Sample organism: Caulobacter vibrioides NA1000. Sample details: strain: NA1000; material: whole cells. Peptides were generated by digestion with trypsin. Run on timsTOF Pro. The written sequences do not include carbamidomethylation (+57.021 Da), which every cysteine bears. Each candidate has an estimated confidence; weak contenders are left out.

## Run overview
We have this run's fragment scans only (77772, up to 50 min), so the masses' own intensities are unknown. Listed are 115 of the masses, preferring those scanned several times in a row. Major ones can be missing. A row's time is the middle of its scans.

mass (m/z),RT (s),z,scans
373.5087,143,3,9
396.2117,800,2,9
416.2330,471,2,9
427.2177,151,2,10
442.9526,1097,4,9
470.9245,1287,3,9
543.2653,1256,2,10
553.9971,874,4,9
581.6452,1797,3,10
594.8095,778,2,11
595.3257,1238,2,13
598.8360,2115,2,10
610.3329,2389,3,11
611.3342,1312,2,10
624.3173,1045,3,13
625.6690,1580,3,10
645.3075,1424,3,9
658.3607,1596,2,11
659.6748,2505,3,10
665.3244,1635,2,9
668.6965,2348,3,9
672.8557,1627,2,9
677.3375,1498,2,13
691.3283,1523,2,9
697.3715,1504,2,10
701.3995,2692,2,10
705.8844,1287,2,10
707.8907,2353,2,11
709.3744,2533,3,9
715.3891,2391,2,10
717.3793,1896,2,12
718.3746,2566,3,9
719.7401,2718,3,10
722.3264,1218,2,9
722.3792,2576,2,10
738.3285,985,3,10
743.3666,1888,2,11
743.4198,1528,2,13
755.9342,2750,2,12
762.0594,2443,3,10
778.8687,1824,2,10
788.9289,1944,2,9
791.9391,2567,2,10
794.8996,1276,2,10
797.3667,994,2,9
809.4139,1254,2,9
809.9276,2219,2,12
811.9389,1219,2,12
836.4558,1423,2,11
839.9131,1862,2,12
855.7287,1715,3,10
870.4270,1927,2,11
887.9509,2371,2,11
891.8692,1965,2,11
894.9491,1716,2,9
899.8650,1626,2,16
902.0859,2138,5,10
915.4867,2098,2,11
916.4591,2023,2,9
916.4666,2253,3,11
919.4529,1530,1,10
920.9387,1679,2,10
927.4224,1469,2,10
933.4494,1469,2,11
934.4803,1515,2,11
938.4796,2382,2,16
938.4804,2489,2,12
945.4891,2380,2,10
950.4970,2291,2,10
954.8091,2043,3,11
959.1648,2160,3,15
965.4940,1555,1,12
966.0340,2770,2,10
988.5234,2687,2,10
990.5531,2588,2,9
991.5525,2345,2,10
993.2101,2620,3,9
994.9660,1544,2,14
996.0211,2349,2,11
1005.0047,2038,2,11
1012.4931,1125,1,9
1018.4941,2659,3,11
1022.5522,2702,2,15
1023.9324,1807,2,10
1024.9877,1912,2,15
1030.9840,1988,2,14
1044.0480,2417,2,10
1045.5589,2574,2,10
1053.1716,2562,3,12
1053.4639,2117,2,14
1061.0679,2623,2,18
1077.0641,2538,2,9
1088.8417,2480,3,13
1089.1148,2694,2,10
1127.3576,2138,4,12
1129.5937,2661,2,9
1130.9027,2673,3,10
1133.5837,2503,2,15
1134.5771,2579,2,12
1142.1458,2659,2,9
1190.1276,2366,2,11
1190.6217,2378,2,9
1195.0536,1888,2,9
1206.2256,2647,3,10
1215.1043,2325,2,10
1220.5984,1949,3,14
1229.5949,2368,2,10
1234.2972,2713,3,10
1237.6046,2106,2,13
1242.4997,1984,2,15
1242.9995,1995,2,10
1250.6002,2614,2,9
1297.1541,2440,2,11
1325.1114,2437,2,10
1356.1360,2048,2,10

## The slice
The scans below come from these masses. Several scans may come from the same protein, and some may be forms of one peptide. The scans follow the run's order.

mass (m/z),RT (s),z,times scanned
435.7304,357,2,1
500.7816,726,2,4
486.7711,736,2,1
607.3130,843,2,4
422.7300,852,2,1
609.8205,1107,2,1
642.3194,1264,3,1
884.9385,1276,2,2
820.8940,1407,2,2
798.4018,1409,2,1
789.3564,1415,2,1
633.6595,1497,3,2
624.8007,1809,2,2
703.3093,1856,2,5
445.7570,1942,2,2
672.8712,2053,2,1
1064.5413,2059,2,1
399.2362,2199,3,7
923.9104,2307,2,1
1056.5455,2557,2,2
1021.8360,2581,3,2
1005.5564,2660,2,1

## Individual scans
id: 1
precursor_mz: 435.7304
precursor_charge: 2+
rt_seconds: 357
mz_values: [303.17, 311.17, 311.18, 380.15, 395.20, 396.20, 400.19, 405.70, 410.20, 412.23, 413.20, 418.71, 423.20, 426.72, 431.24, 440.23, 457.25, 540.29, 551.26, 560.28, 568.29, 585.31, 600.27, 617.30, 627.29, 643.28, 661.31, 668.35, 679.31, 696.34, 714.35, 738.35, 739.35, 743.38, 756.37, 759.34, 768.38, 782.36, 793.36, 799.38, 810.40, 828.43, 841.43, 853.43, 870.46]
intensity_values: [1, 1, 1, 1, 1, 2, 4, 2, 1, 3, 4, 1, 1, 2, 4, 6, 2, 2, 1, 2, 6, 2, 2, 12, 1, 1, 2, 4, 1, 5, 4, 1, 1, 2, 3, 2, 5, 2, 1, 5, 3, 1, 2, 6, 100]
Labelled peaks:
ion	m/z
y3 +GAR	303.17
y6 +NPA	585.31
b3 +ERN	400.19
b5 +PA	568.29
b7 +GA	696.34
b5-NH3	551.26
b7-NH3	679.31
a7	668.35
Plausible peptides: {"ERNPAGAR": "probable, 90%"}
From: GntR-family transcriptional regulator (CCNA_01037, A0A0H3C702)

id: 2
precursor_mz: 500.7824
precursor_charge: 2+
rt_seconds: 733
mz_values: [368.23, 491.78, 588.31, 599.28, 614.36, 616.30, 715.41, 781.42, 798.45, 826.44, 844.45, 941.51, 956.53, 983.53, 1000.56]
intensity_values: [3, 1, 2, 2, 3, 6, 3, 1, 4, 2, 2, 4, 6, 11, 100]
Labelled peaks:
ion	m/z
y5	614.36
y6 +T	715.41
y7 +E	844.45
b5	616.30
b7 +PI	826.44
y3-NH3	368.23
b5-NH3	599.28
a5	588.31
a7	798.45
precursor-H2O(2+)	491.78
precursor	1000.56
Plausible peptides: {"RETTQPIR": "probable, 90%"}
From: UDP-N-acetylenolpyruvoylglucosamine reductase (murB, B8H085)

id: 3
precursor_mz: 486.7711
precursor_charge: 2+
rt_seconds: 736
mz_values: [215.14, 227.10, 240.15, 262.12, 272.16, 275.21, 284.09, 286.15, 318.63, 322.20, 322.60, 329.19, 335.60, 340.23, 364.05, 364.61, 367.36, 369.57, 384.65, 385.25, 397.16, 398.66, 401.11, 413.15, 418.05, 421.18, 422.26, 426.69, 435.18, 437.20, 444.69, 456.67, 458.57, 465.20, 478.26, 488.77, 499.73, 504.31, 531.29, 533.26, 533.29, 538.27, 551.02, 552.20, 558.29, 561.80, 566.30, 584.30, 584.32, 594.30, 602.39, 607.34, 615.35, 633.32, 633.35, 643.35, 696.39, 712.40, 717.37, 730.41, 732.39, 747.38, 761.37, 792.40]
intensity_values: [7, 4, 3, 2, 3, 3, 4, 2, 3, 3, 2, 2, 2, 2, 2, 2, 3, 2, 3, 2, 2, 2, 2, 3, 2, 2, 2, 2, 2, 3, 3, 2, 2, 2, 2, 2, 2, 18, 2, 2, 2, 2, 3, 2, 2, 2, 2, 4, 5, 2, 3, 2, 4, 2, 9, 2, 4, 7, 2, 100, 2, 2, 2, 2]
Labelled peaks:
ion	m/z
y2 +KK	275.21
y4 +TQ	504.31
y5 +E	633.35
y6 +P	730.41
y5-H2O	615.35
y6-H2O	712.40
a2	215.14
internal-PE	227.10
internal-PETQK	584.30
Plausible peptides: {"ELPETQKK": "secure, 99%"}
From: Flagellar biosynthesis protein FlhA (flhA, Q03845)

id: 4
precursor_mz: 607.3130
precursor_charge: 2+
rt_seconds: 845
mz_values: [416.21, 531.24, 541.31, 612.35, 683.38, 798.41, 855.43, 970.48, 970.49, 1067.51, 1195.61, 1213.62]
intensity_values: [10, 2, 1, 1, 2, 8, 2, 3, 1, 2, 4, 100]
Labelled peaks:
ion	m/z
y4	416.21
y5 +D	531.24
y10	970.48
b5	541.31
b6 +A	612.35
b7 +A	683.38
b8 +D	798.41
b9 +G	855.43
b11 +PD	1067.51
precursor	1213.62
Plausible peptides: {"SRPTVAADGPDK": "secure, 99%"}
From: Proline iminopeptidase (CCNA_01567, A0A0H3C8E6)

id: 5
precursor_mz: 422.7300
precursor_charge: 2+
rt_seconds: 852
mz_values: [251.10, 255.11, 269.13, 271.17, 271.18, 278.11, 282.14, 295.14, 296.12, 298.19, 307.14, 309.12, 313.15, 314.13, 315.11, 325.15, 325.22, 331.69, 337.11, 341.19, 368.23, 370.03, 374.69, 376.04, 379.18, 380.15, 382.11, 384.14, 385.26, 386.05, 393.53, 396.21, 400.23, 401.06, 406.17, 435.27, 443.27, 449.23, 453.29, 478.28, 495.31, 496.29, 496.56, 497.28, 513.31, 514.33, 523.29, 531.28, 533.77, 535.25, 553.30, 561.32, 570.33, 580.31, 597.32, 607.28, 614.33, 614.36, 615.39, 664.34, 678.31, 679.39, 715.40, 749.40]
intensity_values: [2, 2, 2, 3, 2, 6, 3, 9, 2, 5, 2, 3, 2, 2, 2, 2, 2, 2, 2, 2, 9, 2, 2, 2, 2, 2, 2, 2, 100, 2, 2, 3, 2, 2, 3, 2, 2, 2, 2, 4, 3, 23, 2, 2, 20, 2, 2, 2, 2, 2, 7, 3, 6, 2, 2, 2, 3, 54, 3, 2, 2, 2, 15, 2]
Labelled peaks:
ion	m/z
y3 +PIR	385.26
y4 +Q	513.31
y5 +T	614.36
y6 +T	715.40
y2-NH3	271.18
y3-NH3	368.23
y4-H2O	495.31
y4-NH3	496.29
y5-NH3	597.32
b3-H2O	314.13
Plausible peptides: {"ETTQPIR": "secure, 99%"}
From: UDP-N-acetylenolpyruvoylglucosamine reductase (murB, B8H085)

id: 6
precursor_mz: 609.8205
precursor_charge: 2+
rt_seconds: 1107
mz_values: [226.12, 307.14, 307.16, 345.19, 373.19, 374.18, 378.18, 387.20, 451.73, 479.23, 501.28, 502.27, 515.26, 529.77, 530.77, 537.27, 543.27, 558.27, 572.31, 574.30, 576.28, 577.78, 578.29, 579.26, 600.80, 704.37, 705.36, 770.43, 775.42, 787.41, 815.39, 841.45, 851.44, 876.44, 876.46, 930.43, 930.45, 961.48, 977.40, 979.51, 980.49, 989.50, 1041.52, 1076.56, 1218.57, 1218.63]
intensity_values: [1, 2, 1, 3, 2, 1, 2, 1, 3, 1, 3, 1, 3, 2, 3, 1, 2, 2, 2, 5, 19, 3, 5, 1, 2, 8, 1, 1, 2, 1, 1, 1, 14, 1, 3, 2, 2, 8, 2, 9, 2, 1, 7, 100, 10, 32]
Labelled peaks: none
Plausible peptides: unidentified

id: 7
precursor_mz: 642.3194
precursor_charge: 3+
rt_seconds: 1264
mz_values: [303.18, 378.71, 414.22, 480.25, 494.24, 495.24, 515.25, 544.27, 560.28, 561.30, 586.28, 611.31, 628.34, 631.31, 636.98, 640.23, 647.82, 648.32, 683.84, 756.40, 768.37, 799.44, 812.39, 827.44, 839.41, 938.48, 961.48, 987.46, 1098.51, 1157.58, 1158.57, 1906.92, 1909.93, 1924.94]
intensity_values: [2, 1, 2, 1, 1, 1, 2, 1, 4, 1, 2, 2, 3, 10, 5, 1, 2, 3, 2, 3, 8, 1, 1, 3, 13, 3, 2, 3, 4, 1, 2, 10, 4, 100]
Labelled peaks:
ion	m/z
y3 +AGR	303.18
y5 +QE	560.28
y6 +A	631.31
y7 +H	768.37
y8 +A	839.41
y9 +V	938.48
y10 +C	1098.51
b4	515.25
b5 +L	628.34
b6 +Q	756.40
b6(2+)	378.71
b7 +A	827.44
b7(2+)	414.22
b8 +C	987.46
b8(2+)	494.24
b10 +VA	1157.58
b11(2+) +H	647.82
y15-NH3(2+)	812.39
b5-NH3	611.31
a7	799.44
precursor	1924.94
b11(2+) isotope	648.32
Plausible peptides: {"QRETLQACVAHAQEAGR": "secure, 99%"}
From: PTS system, IIA component (CCNA_00240, A0A0H3C6B5)

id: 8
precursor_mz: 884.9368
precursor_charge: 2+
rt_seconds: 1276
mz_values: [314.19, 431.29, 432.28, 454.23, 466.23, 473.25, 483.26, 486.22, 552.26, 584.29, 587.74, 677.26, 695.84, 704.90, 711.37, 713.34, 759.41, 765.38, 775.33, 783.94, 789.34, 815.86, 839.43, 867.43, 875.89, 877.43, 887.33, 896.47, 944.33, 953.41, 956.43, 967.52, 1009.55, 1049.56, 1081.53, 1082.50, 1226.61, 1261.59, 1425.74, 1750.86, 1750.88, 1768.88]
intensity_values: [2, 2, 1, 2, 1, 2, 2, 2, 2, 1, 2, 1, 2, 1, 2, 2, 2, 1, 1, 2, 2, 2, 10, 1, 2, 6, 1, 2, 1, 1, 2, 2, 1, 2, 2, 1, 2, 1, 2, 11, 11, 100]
Labelled peaks:
ion	m/z
y7	759.41
y8 +H	896.47
y9 +A	967.52
y11 +CV	1226.61
y13(2+) +QA	713.34
b10	1081.53
y10-NH3	1049.56
b4-H2O	454.23
precursor	1768.88
Plausible peptides: {"ETLQACVAHAQEAGRK": "probable, 90%"}
From: PTS system, IIA component (CCNA_00240, A0A0H3C6B5)

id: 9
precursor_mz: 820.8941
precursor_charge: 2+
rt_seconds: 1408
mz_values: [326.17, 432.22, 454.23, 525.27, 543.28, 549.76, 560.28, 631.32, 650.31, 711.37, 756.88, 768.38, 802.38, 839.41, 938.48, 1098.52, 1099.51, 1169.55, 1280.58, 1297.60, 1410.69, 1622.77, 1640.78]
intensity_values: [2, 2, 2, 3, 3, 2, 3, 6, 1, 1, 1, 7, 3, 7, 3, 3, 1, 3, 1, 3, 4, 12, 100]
Relative to scan 8, this peptide measures about 128.09 Da lighter. Shifted by that mass: scan 8's y7 to 631.32 (y6 here), y8 to 768.38 (y7 here), y9 to 839.41 (y8 here), y11 to 1098.52 (y10 here).
Labelled peaks:
ion	m/z
y4	432.22
y5 +Q	560.28
y6 +A	631.32
y7 +H	768.38
y8 +A	839.41
y9 +V	938.48
y10 +C	1098.52
y10(2+)	549.76
y11 +A	1169.55
y12 +Q	1297.60
y13 +L	1410.69
b5	543.28
b7 +CV	802.38
y12-NH3	1280.58
b3-H2O	326.17
b4-H2O	454.23
b5-H2O	525.27
precursor	1640.78
Plausible peptides: {"ETLQACVAHAQEAGR": "secure, 99%"}
From: PTS system, IIA component (CCNA_00240, A0A0H3C6B5)

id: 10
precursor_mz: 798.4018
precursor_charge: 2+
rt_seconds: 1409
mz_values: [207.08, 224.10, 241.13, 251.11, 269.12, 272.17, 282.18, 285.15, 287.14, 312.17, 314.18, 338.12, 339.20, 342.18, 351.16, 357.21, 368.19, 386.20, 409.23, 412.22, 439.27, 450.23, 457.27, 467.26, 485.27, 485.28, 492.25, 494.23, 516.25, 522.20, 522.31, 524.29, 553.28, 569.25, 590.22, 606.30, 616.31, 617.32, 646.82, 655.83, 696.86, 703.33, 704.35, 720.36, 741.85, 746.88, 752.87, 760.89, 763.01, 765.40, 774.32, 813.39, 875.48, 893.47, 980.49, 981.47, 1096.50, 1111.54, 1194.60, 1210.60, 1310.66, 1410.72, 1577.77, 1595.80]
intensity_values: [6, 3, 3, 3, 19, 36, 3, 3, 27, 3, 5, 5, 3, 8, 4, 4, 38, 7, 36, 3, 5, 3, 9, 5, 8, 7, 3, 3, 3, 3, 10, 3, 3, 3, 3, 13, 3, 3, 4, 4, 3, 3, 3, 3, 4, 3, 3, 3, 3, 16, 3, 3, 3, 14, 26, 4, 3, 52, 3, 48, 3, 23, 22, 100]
Labelled peaks:
ion	m/z
y2 +PR	272.17
y3 +H	409.23
y4 +I	522.31
y6 +NE	765.40
y7 +Q	893.47
y8 +S	980.49
y9 +M	1111.54
y10 +V	1210.60
y12 +TV	1410.72
b3 +GQT	287.14
b4 +V	386.20
b5 +V	485.27
b6 +M	616.31
y11-NH3(2+)	646.82
y12-H2O(2+)	696.86
y13-H2O(2+)	760.89
b3-H2O	269.12
b4-H2O	368.19
b5-H2O	467.26
b8-H2O	813.39
a5	457.27
precursor	1595.80
internal-NEIH	494.23
Plausible peptides: {"GQTVVMSQNEIHPR": "secure, 99%"}
From: Flagellar biosynthesis protein FlhA (flhA, Q03845)

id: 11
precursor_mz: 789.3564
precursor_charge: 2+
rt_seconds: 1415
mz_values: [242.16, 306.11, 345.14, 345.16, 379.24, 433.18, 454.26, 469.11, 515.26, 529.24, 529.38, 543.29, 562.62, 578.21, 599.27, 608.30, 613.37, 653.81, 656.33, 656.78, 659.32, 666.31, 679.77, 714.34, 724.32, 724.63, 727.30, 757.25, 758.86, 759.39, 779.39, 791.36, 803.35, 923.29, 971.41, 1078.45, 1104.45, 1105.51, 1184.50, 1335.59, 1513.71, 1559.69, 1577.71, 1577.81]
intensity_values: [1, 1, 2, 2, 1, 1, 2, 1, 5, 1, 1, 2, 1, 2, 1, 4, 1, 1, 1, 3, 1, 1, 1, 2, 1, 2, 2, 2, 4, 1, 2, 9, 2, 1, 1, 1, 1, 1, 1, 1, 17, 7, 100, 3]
Labelled peaks:
ion	m/z
b3 +AIC	345.16
b5 +IG	515.26
b9	971.41
precursor	1577.71
Plausible peptides: {"AICIGPEDDM[+15.9949]ERR": "probable, 90%"}
From: PTS system, IIA component (CCNA_00240, A0A0H3C6B5)

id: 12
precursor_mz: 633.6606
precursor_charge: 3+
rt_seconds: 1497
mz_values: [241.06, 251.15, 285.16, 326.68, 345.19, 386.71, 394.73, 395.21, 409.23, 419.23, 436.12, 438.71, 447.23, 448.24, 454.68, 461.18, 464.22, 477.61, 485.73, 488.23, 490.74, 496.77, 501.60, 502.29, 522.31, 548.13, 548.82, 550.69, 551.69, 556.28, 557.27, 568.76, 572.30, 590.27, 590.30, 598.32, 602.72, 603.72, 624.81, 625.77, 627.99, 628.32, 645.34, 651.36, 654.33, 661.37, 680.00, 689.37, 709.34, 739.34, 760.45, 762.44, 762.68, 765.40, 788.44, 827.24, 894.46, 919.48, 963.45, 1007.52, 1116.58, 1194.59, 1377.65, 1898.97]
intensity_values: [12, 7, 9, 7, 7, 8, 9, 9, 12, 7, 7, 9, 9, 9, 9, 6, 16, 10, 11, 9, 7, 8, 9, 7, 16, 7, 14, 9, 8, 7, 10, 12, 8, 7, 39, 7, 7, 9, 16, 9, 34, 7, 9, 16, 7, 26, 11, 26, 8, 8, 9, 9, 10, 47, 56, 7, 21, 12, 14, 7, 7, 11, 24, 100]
Compared with scan 10, the neutral mass is about 303.17 Da heavier. Recurring here: that scan's y3, y4 and y6. Moved by the same mass: that scan's b3 to 590.30 (b5 here), b4 to 689.37 (b6 here), b5 to 788.44 (b7 here), b6 to 919.48 (b8 here).
Labelled peaks:
ion	m/z
y3 +HPR	409.23
y4 +I	522.31
y5 +E	651.36
y6 +N	765.40
y7(2+) +Q	447.23
y8(2+) +S	490.74
y9(2+) +M	556.28
b5	590.30
b6 +V	689.37
b6(2+)	345.19
b7 +V	788.44
b7(2+)	394.73
b8 +M	919.48
b11(2+) +SQN	624.81
b12 +E	1377.65
y8-NH3	963.45
b5-H2O	572.30
b10-H2O	1116.58
a6	661.37
a7	760.45
precursor-NH3(3+)	627.99
precursor	1898.97
Plausible peptides: {"FRGQTVVMSQNEIHPR": "secure, 99%"}
From: Flagellar biosynthesis protein FlhA (flhA, Q03845)

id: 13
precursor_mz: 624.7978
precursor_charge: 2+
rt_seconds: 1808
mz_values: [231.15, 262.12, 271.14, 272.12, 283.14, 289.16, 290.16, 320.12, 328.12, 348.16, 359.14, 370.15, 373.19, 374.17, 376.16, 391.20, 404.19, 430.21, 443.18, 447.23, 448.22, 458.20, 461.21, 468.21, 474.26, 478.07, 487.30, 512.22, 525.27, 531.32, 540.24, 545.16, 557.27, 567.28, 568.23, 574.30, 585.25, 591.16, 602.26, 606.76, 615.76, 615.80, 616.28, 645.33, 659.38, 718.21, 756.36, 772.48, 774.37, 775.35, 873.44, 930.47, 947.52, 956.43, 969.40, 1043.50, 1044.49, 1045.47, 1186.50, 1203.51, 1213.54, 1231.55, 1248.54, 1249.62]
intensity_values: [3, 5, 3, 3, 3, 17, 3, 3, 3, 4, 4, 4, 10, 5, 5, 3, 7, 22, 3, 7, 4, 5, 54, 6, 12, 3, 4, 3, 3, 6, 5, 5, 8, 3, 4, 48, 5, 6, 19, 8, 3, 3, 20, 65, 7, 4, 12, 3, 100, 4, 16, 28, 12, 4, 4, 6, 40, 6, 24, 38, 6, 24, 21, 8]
Labelled peaks:
ion	m/z
y2 +NR	289.16
y3 +D	404.19
y4 +G	461.21
y5 +L	574.30
y6 +A	645.33
y7 +E	774.37
y8 +V	873.44
y9 +G	930.47
b4	376.16
y5-NH3	557.27
y7-H2O	756.36
b4-NH3	359.14
b5-NH3	458.20
precursor-H2O(2+)	615.80
internal-FN	262.12
Plausible peptides: {"GFNGVEALGDNR": "probable, 90%"}
From: UDP-N-acetylenolpyruvoylglucosamine reductase (murB, B8H085)

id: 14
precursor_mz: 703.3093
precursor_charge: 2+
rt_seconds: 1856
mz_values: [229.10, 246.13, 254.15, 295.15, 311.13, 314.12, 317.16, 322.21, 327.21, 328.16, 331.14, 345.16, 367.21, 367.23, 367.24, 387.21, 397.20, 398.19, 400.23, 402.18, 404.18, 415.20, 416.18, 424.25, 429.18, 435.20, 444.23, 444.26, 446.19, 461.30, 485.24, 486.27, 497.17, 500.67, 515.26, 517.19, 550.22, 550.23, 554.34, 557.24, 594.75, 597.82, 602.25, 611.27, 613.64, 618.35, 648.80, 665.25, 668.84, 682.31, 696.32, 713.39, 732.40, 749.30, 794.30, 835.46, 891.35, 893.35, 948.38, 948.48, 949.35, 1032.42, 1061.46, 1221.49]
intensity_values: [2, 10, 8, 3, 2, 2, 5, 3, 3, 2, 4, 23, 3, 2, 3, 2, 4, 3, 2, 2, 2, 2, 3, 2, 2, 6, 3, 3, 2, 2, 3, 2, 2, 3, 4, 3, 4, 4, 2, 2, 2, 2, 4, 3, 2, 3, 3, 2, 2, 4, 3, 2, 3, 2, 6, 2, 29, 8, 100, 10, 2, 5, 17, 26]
Labelled peaks:
ion	m/z
y3 +MER	435.20
y4 +D	550.23
y5 +D	665.25
y6 +E	794.30
y7 +P	891.35
y7(2+)	446.19
y8 +G	948.38
y9 +I	1061.46
y10 +C	1221.49
b3 +AIC	345.16
b5 +IG	515.26
y10-H2O(2+)	602.25
a3	317.16
internal-CIG	331.14
Plausible peptides: {"AICIGPEDDMER": "secure, 99%"}
From: PTS system, IIA component (CCNA_00240, A0A0H3C6B5)

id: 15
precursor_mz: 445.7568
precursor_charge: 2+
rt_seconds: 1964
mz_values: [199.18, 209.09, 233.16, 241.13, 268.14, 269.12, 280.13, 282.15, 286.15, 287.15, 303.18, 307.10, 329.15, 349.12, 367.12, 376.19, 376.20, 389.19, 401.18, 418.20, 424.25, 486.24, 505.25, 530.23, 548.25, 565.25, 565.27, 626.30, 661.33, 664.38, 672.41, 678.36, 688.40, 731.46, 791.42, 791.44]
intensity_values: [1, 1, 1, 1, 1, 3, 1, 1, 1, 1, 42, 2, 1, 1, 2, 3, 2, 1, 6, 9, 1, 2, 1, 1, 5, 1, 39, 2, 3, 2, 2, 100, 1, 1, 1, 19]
Labelled peaks:
ion	m/z
y2 +QR	303.18
y3 +D	418.20
y4 +F	565.27
y5 +L	678.36
y6 +I	791.44
y2-NH3	286.15
y3-NH3	401.18
y4-NH3	548.25
y5-NH3	661.33
internal-LFD	376.19
Plausible peptides: {"VILFDQR": "secure, 99%"}
From: Proline iminopeptidase (CCNA_01567, A0A0H3C8E6)

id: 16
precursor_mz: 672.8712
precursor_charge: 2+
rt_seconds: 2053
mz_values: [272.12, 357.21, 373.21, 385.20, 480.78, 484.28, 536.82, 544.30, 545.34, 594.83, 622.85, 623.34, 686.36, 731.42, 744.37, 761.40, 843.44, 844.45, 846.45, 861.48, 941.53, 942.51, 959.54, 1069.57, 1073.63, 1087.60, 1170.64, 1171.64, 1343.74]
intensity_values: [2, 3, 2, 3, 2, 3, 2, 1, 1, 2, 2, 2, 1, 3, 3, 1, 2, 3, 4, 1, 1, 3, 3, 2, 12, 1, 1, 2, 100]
Labelled peaks:
ion	m/z
y4	545.34
y5 +W	731.42
y6 +D	846.45
y7 +L	959.54
y8 +Q	1087.60
y8(2+)	544.30
b10	1170.64
y5-H2O(2+)	357.21
y7-H2O	941.53
y7-NH3	942.51
y8-H2O	1069.57
Plausible peptides: {"TGVQLDWEIKR": "probable, 90%"}
From: UDP-N-acetylenolpyruvoylglucosamine reductase (murB, B8H085)

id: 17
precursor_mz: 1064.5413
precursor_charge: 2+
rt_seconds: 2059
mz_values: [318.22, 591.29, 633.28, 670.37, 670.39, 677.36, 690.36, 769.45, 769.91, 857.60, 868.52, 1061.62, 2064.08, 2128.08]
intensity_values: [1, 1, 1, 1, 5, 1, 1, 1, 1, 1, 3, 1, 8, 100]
Labelled peaks:
ion	m/z
y7	670.39
y8 +V	769.45
y9 +V	868.52
y15(2+)	769.91
precursor	2128.08
Plausible peptides: {"LAEEFVSAM[+15.9949]EHVVGPQAAVK": "uncertain, 60%"}
From: PTS system, IIA component (CCNA_00240, A0A0H3C6B5), if the peptide is right

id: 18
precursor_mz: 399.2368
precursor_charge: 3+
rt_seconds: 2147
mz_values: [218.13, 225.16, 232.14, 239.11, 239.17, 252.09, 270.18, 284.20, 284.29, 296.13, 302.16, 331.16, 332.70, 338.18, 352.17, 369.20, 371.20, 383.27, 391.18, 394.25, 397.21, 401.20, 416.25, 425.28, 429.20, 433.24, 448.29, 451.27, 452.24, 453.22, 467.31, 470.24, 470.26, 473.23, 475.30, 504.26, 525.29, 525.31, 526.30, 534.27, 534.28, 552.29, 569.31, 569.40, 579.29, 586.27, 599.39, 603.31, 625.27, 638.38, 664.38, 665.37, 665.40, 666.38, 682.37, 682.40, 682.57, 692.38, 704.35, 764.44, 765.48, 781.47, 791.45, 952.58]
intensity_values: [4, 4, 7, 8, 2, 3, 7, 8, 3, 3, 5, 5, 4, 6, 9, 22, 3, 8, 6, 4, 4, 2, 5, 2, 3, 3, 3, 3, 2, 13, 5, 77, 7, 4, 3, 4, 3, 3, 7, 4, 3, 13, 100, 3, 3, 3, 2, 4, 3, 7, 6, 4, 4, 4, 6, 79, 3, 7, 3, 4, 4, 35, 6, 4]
Labelled peaks:
ion	m/z
y2 +GR	232.14
y3 +H	369.20
y4 +T	470.24
y5 +V	569.31
y6 +I	682.40
y7 +V	781.47
y3-NH3	352.17
y4-H2O	452.24
y4-NH3	453.22
y5-NH3	552.29
y6-H2O	664.38
y6-NH3	665.37
y6-H2O(2+)	332.70
y7-NH3	764.44
internal-TH	239.11
internal-GLV	270.18
internal-IGL	284.20
internal-THG	296.13
internal-VTH	338.18
internal-IVTH	451.27
Plausible peptides: {"MIGLVIVTHGR": "secure, 99%"}
From: PTS system, IIA component (CCNA_00240, A0A0H3C6B5)

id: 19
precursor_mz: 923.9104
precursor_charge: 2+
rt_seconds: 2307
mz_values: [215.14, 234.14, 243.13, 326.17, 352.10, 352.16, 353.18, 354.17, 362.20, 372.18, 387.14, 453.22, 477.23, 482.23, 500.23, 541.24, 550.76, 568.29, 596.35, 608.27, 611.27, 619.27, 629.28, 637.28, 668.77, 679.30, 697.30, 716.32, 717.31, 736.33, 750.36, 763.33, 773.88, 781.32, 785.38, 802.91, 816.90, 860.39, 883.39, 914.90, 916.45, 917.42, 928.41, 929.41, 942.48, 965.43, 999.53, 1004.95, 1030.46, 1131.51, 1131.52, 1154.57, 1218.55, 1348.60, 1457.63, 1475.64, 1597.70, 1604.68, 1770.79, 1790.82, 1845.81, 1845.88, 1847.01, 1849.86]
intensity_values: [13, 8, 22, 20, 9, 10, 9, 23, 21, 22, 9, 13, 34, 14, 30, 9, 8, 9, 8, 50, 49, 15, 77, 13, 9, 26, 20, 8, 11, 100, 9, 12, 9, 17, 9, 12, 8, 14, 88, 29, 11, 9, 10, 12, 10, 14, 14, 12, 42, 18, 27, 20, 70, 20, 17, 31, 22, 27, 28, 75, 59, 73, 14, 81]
Labelled peaks:
ion	m/z
y2 +SK	234.14
y4 +GA	362.20
y5 +D	477.23
y6 +M	608.27
y7 +A	679.30
y8 +G	736.33
y9 +F	883.39
y10 +F	1030.46
y11 +T	1131.51
y12 +S	1218.55
y14 +QE	1475.64
y15 +E	1604.68
b2 +EL	243.13
b3 +E	372.18
b4 +Q	500.23
b5 +E	629.28
b6 +S	716.32
y14-H2O	1457.63
b3-H2O	354.17
b4-H2O	482.23
b5-H2O	611.27
a2	215.14
precursor-H2O(2+)	914.90
internal-TFFG	453.22
Plausible peptides: {"ELEQESTFFGAMDGASK": "secure, 99%"}
From: Flagellar biosynthesis protein FlhA (flhA, Q03845)

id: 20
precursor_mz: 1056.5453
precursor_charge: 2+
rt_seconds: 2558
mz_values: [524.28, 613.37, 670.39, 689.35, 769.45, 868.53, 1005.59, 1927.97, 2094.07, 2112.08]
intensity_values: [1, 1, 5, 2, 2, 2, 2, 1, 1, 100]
Labelled peaks:
ion	m/z
y6	613.37
y7 +G	670.39
y8 +V	769.45
y9 +V	868.53
y10 +H	1005.59
y18	1927.97
b6	689.35
precursor	2112.08
Plausible peptides: {"LAEEFVSAMEHVVGPQAAVK": "probable, 90%"}
From: PTS system, IIA component (CCNA_00240, A0A0H3C6B5)

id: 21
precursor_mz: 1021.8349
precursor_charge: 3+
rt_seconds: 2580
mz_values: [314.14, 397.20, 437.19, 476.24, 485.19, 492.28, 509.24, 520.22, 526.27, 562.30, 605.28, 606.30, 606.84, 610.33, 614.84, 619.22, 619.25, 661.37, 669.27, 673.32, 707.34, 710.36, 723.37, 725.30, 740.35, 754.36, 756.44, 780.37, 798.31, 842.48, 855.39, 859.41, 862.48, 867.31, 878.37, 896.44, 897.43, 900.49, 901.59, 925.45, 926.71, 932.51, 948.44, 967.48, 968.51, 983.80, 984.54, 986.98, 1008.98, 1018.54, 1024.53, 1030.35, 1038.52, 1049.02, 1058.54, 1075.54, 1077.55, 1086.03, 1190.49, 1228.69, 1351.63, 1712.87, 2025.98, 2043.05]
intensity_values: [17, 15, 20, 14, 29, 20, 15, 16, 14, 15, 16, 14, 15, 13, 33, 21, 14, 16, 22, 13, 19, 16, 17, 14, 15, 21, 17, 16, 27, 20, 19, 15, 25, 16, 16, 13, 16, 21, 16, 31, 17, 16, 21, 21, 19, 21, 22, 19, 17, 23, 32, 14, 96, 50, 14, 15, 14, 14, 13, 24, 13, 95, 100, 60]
Labelled peaks:
ion	m/z
y4	476.24
y10	1018.54
y12 +PI	1228.69
y12(2+)	614.84
y16	1712.87
y19 +PSE	2025.98
y20(2+) +A	1049.02
b4	397.20
b9	896.44
b10 +A	967.48
b11 +A	1038.52
b14 +PSE	1351.63
y21-H2O(2+)	1075.54
internal-EPEE	485.19
internal-PSEPEE	669.27
Plausible peptides: {"ALDPADLEAAAPSEPEEEPISASLAIDDVK": "probable, 90%"}
From: Flagellar biosynthesis protein FlhA (flhA, Q03845)

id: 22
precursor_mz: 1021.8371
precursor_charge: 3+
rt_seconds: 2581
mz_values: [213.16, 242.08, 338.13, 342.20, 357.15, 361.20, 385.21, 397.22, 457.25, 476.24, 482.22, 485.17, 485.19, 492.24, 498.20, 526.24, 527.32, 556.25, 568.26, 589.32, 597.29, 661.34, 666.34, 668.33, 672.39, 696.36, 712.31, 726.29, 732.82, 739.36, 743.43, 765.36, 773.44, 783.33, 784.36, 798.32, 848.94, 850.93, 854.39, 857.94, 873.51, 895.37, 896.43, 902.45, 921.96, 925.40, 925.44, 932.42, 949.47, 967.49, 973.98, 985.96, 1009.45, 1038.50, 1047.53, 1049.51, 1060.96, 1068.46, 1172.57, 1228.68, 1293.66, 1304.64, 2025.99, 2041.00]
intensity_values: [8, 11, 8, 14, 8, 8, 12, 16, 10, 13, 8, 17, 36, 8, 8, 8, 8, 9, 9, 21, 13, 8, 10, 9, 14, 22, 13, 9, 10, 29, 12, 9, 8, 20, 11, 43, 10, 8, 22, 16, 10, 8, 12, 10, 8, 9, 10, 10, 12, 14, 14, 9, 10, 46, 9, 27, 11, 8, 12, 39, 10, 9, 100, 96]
The same precursor as scan 21 and at about the same time. Recurring here: that scan's b9, b10, b11, y4, y12 and y19.
Labelled peaks:
ion	m/z
y3 +DVK	361.20
y4 +D	476.24
y5 +I	589.32
y7 +LA	773.44
y12	1228.68
y19	2025.99
b4	397.22
b7 +ADL	696.36
b9 +EA	896.43
b10 +A	967.49
b11 +A	1038.50
y9-H2O(2+)	457.25
b10-H2O	949.47
internal-EPEE	485.19
internal-PADLEA	597.29
Plausible peptides: {"ALDPADLEAAAPSEPEEEPISASLAIDDVK": "probable, 90%"}
From: Flagellar biosynthesis protein FlhA (flhA, Q03845)

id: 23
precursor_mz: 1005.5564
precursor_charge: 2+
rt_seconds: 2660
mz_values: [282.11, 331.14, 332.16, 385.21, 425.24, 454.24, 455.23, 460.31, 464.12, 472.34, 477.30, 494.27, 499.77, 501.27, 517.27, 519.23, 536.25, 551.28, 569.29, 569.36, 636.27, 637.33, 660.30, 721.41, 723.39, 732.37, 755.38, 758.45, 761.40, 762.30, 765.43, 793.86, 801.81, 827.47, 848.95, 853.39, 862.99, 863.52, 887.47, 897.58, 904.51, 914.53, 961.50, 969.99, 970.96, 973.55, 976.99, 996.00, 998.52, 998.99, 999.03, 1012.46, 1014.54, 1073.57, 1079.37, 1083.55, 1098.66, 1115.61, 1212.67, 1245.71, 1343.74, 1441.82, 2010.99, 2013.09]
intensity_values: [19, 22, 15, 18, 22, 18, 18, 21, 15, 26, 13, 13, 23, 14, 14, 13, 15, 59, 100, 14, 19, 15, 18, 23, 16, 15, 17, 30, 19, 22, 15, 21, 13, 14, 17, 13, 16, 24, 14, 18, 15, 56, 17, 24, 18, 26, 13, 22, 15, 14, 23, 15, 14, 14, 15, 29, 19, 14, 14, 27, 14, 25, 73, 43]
Labelled peaks:
ion	m/z
y7	758.45
y9 +GV	914.53
y11 +AI	1098.66
y12 +M[+15.9949]	1245.71
y14 +PV	1441.82
y14(2+)	721.41
y17(2+) +PSV	862.99
b6	569.29
b6-H2O	551.28
precursor-CH4SO(2+)	973.55
internal-M[+15.9949]AI	332.16
Plausible peptides: {"GLDPSVPVM[+15.9949]AIGVGSNLLVR": "probable, 90%"}
From: UDP-N-acetylenolpyruvoylglucosamine reductase (murB, B8H085)

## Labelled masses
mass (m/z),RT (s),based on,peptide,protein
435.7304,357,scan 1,ERNPAGAR,GntR-family transcriptional regulator (A0A0H3C702)
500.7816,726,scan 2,RETTQPIR,murB
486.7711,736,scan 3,ELPETQKK,flhA
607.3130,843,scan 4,SRPTVAADGPDK,Proline iminopeptidase (A0A0H3C8E6)
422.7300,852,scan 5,ETTQPIR,murB
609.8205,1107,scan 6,no label,-
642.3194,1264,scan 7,QRETLQACVAHAQEAGR,"PTS system, IIA component (A0A0H3C6B5)"
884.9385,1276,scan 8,ETLQACVAHAQEAGRK,"PTS system, IIA component (A0A0H3C6B5)"
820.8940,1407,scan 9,ETLQACVAHAQEAGR,"PTS system, IIA component (A0A0H3C6B5)"
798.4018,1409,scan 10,GQTVVMSQNEIHPR,flhA
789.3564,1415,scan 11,AICIGPEDDM[+15.9949]ERR,"PTS system, IIA component (A0A0H3C6B5)"
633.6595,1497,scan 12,FRGQTVVMSQNEIHPR,flhA
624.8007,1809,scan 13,GFNGVEALGDNR,murB
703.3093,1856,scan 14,AICIGPEDDMER,"PTS system, IIA component (A0A0H3C6B5)"
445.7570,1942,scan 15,VILFDQR,Proline iminopeptidase (A0A0H3C8E6)
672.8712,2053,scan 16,TGVQLDWEIKR,murB
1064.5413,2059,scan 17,LAEEFVSAM[+15.9949]EHVVGPQAAVK (uncertain),"PTS system, IIA component (A0A0H3C6B5), if the peptide is right"
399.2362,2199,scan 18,MIGLVIVTHGR,"PTS system, IIA component (A0A0H3C6B5)"
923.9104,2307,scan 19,ELEQESTFFGAMDGASK,flhA
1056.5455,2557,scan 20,LAEEFVSAMEHVVGPQAAVK,"PTS system, IIA component (A0A0H3C6B5)"
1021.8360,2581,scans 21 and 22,ALDPADLEAAAPSEPEEEPISASLAIDDVK,flhA
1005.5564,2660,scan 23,GLDPSVPVM[+15.9949]AIGVGSNLLVR,murB

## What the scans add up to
- Scans 2, 5, 13, 16 and 23: 5 peptides of UDP-N-acetylenolpyruvoylglucosamine reductase (murB, B8H085). These scans cover residues 50-69, 83-94, 210-217 and 286-296 of its 301 residues.
- Scans 3, 10, 12, 19, 21 and 22: 5 peptides of Flagellar biosynthesis protein FlhA (flhA, Q03845). These scans cover residues 192-208, 341-370, 521-528 and 676-691 of its 700 residues.
- Scans 4 and 15: 2 peptides of Proline iminopeptidase (CCNA_01567, A0A0H3C8E6). These scans cover residues 78-84 and 89-100 of its 361 residues.
- Scans 7, 8, 9, 11, 14, 18 and 20: 7 peptides of PTS system, IIA component (CCNA_00240, A0A0H3C6B5). These scans cover residues 1-44 and 105-122 of its 135 residues. Scan 17 may belong here too.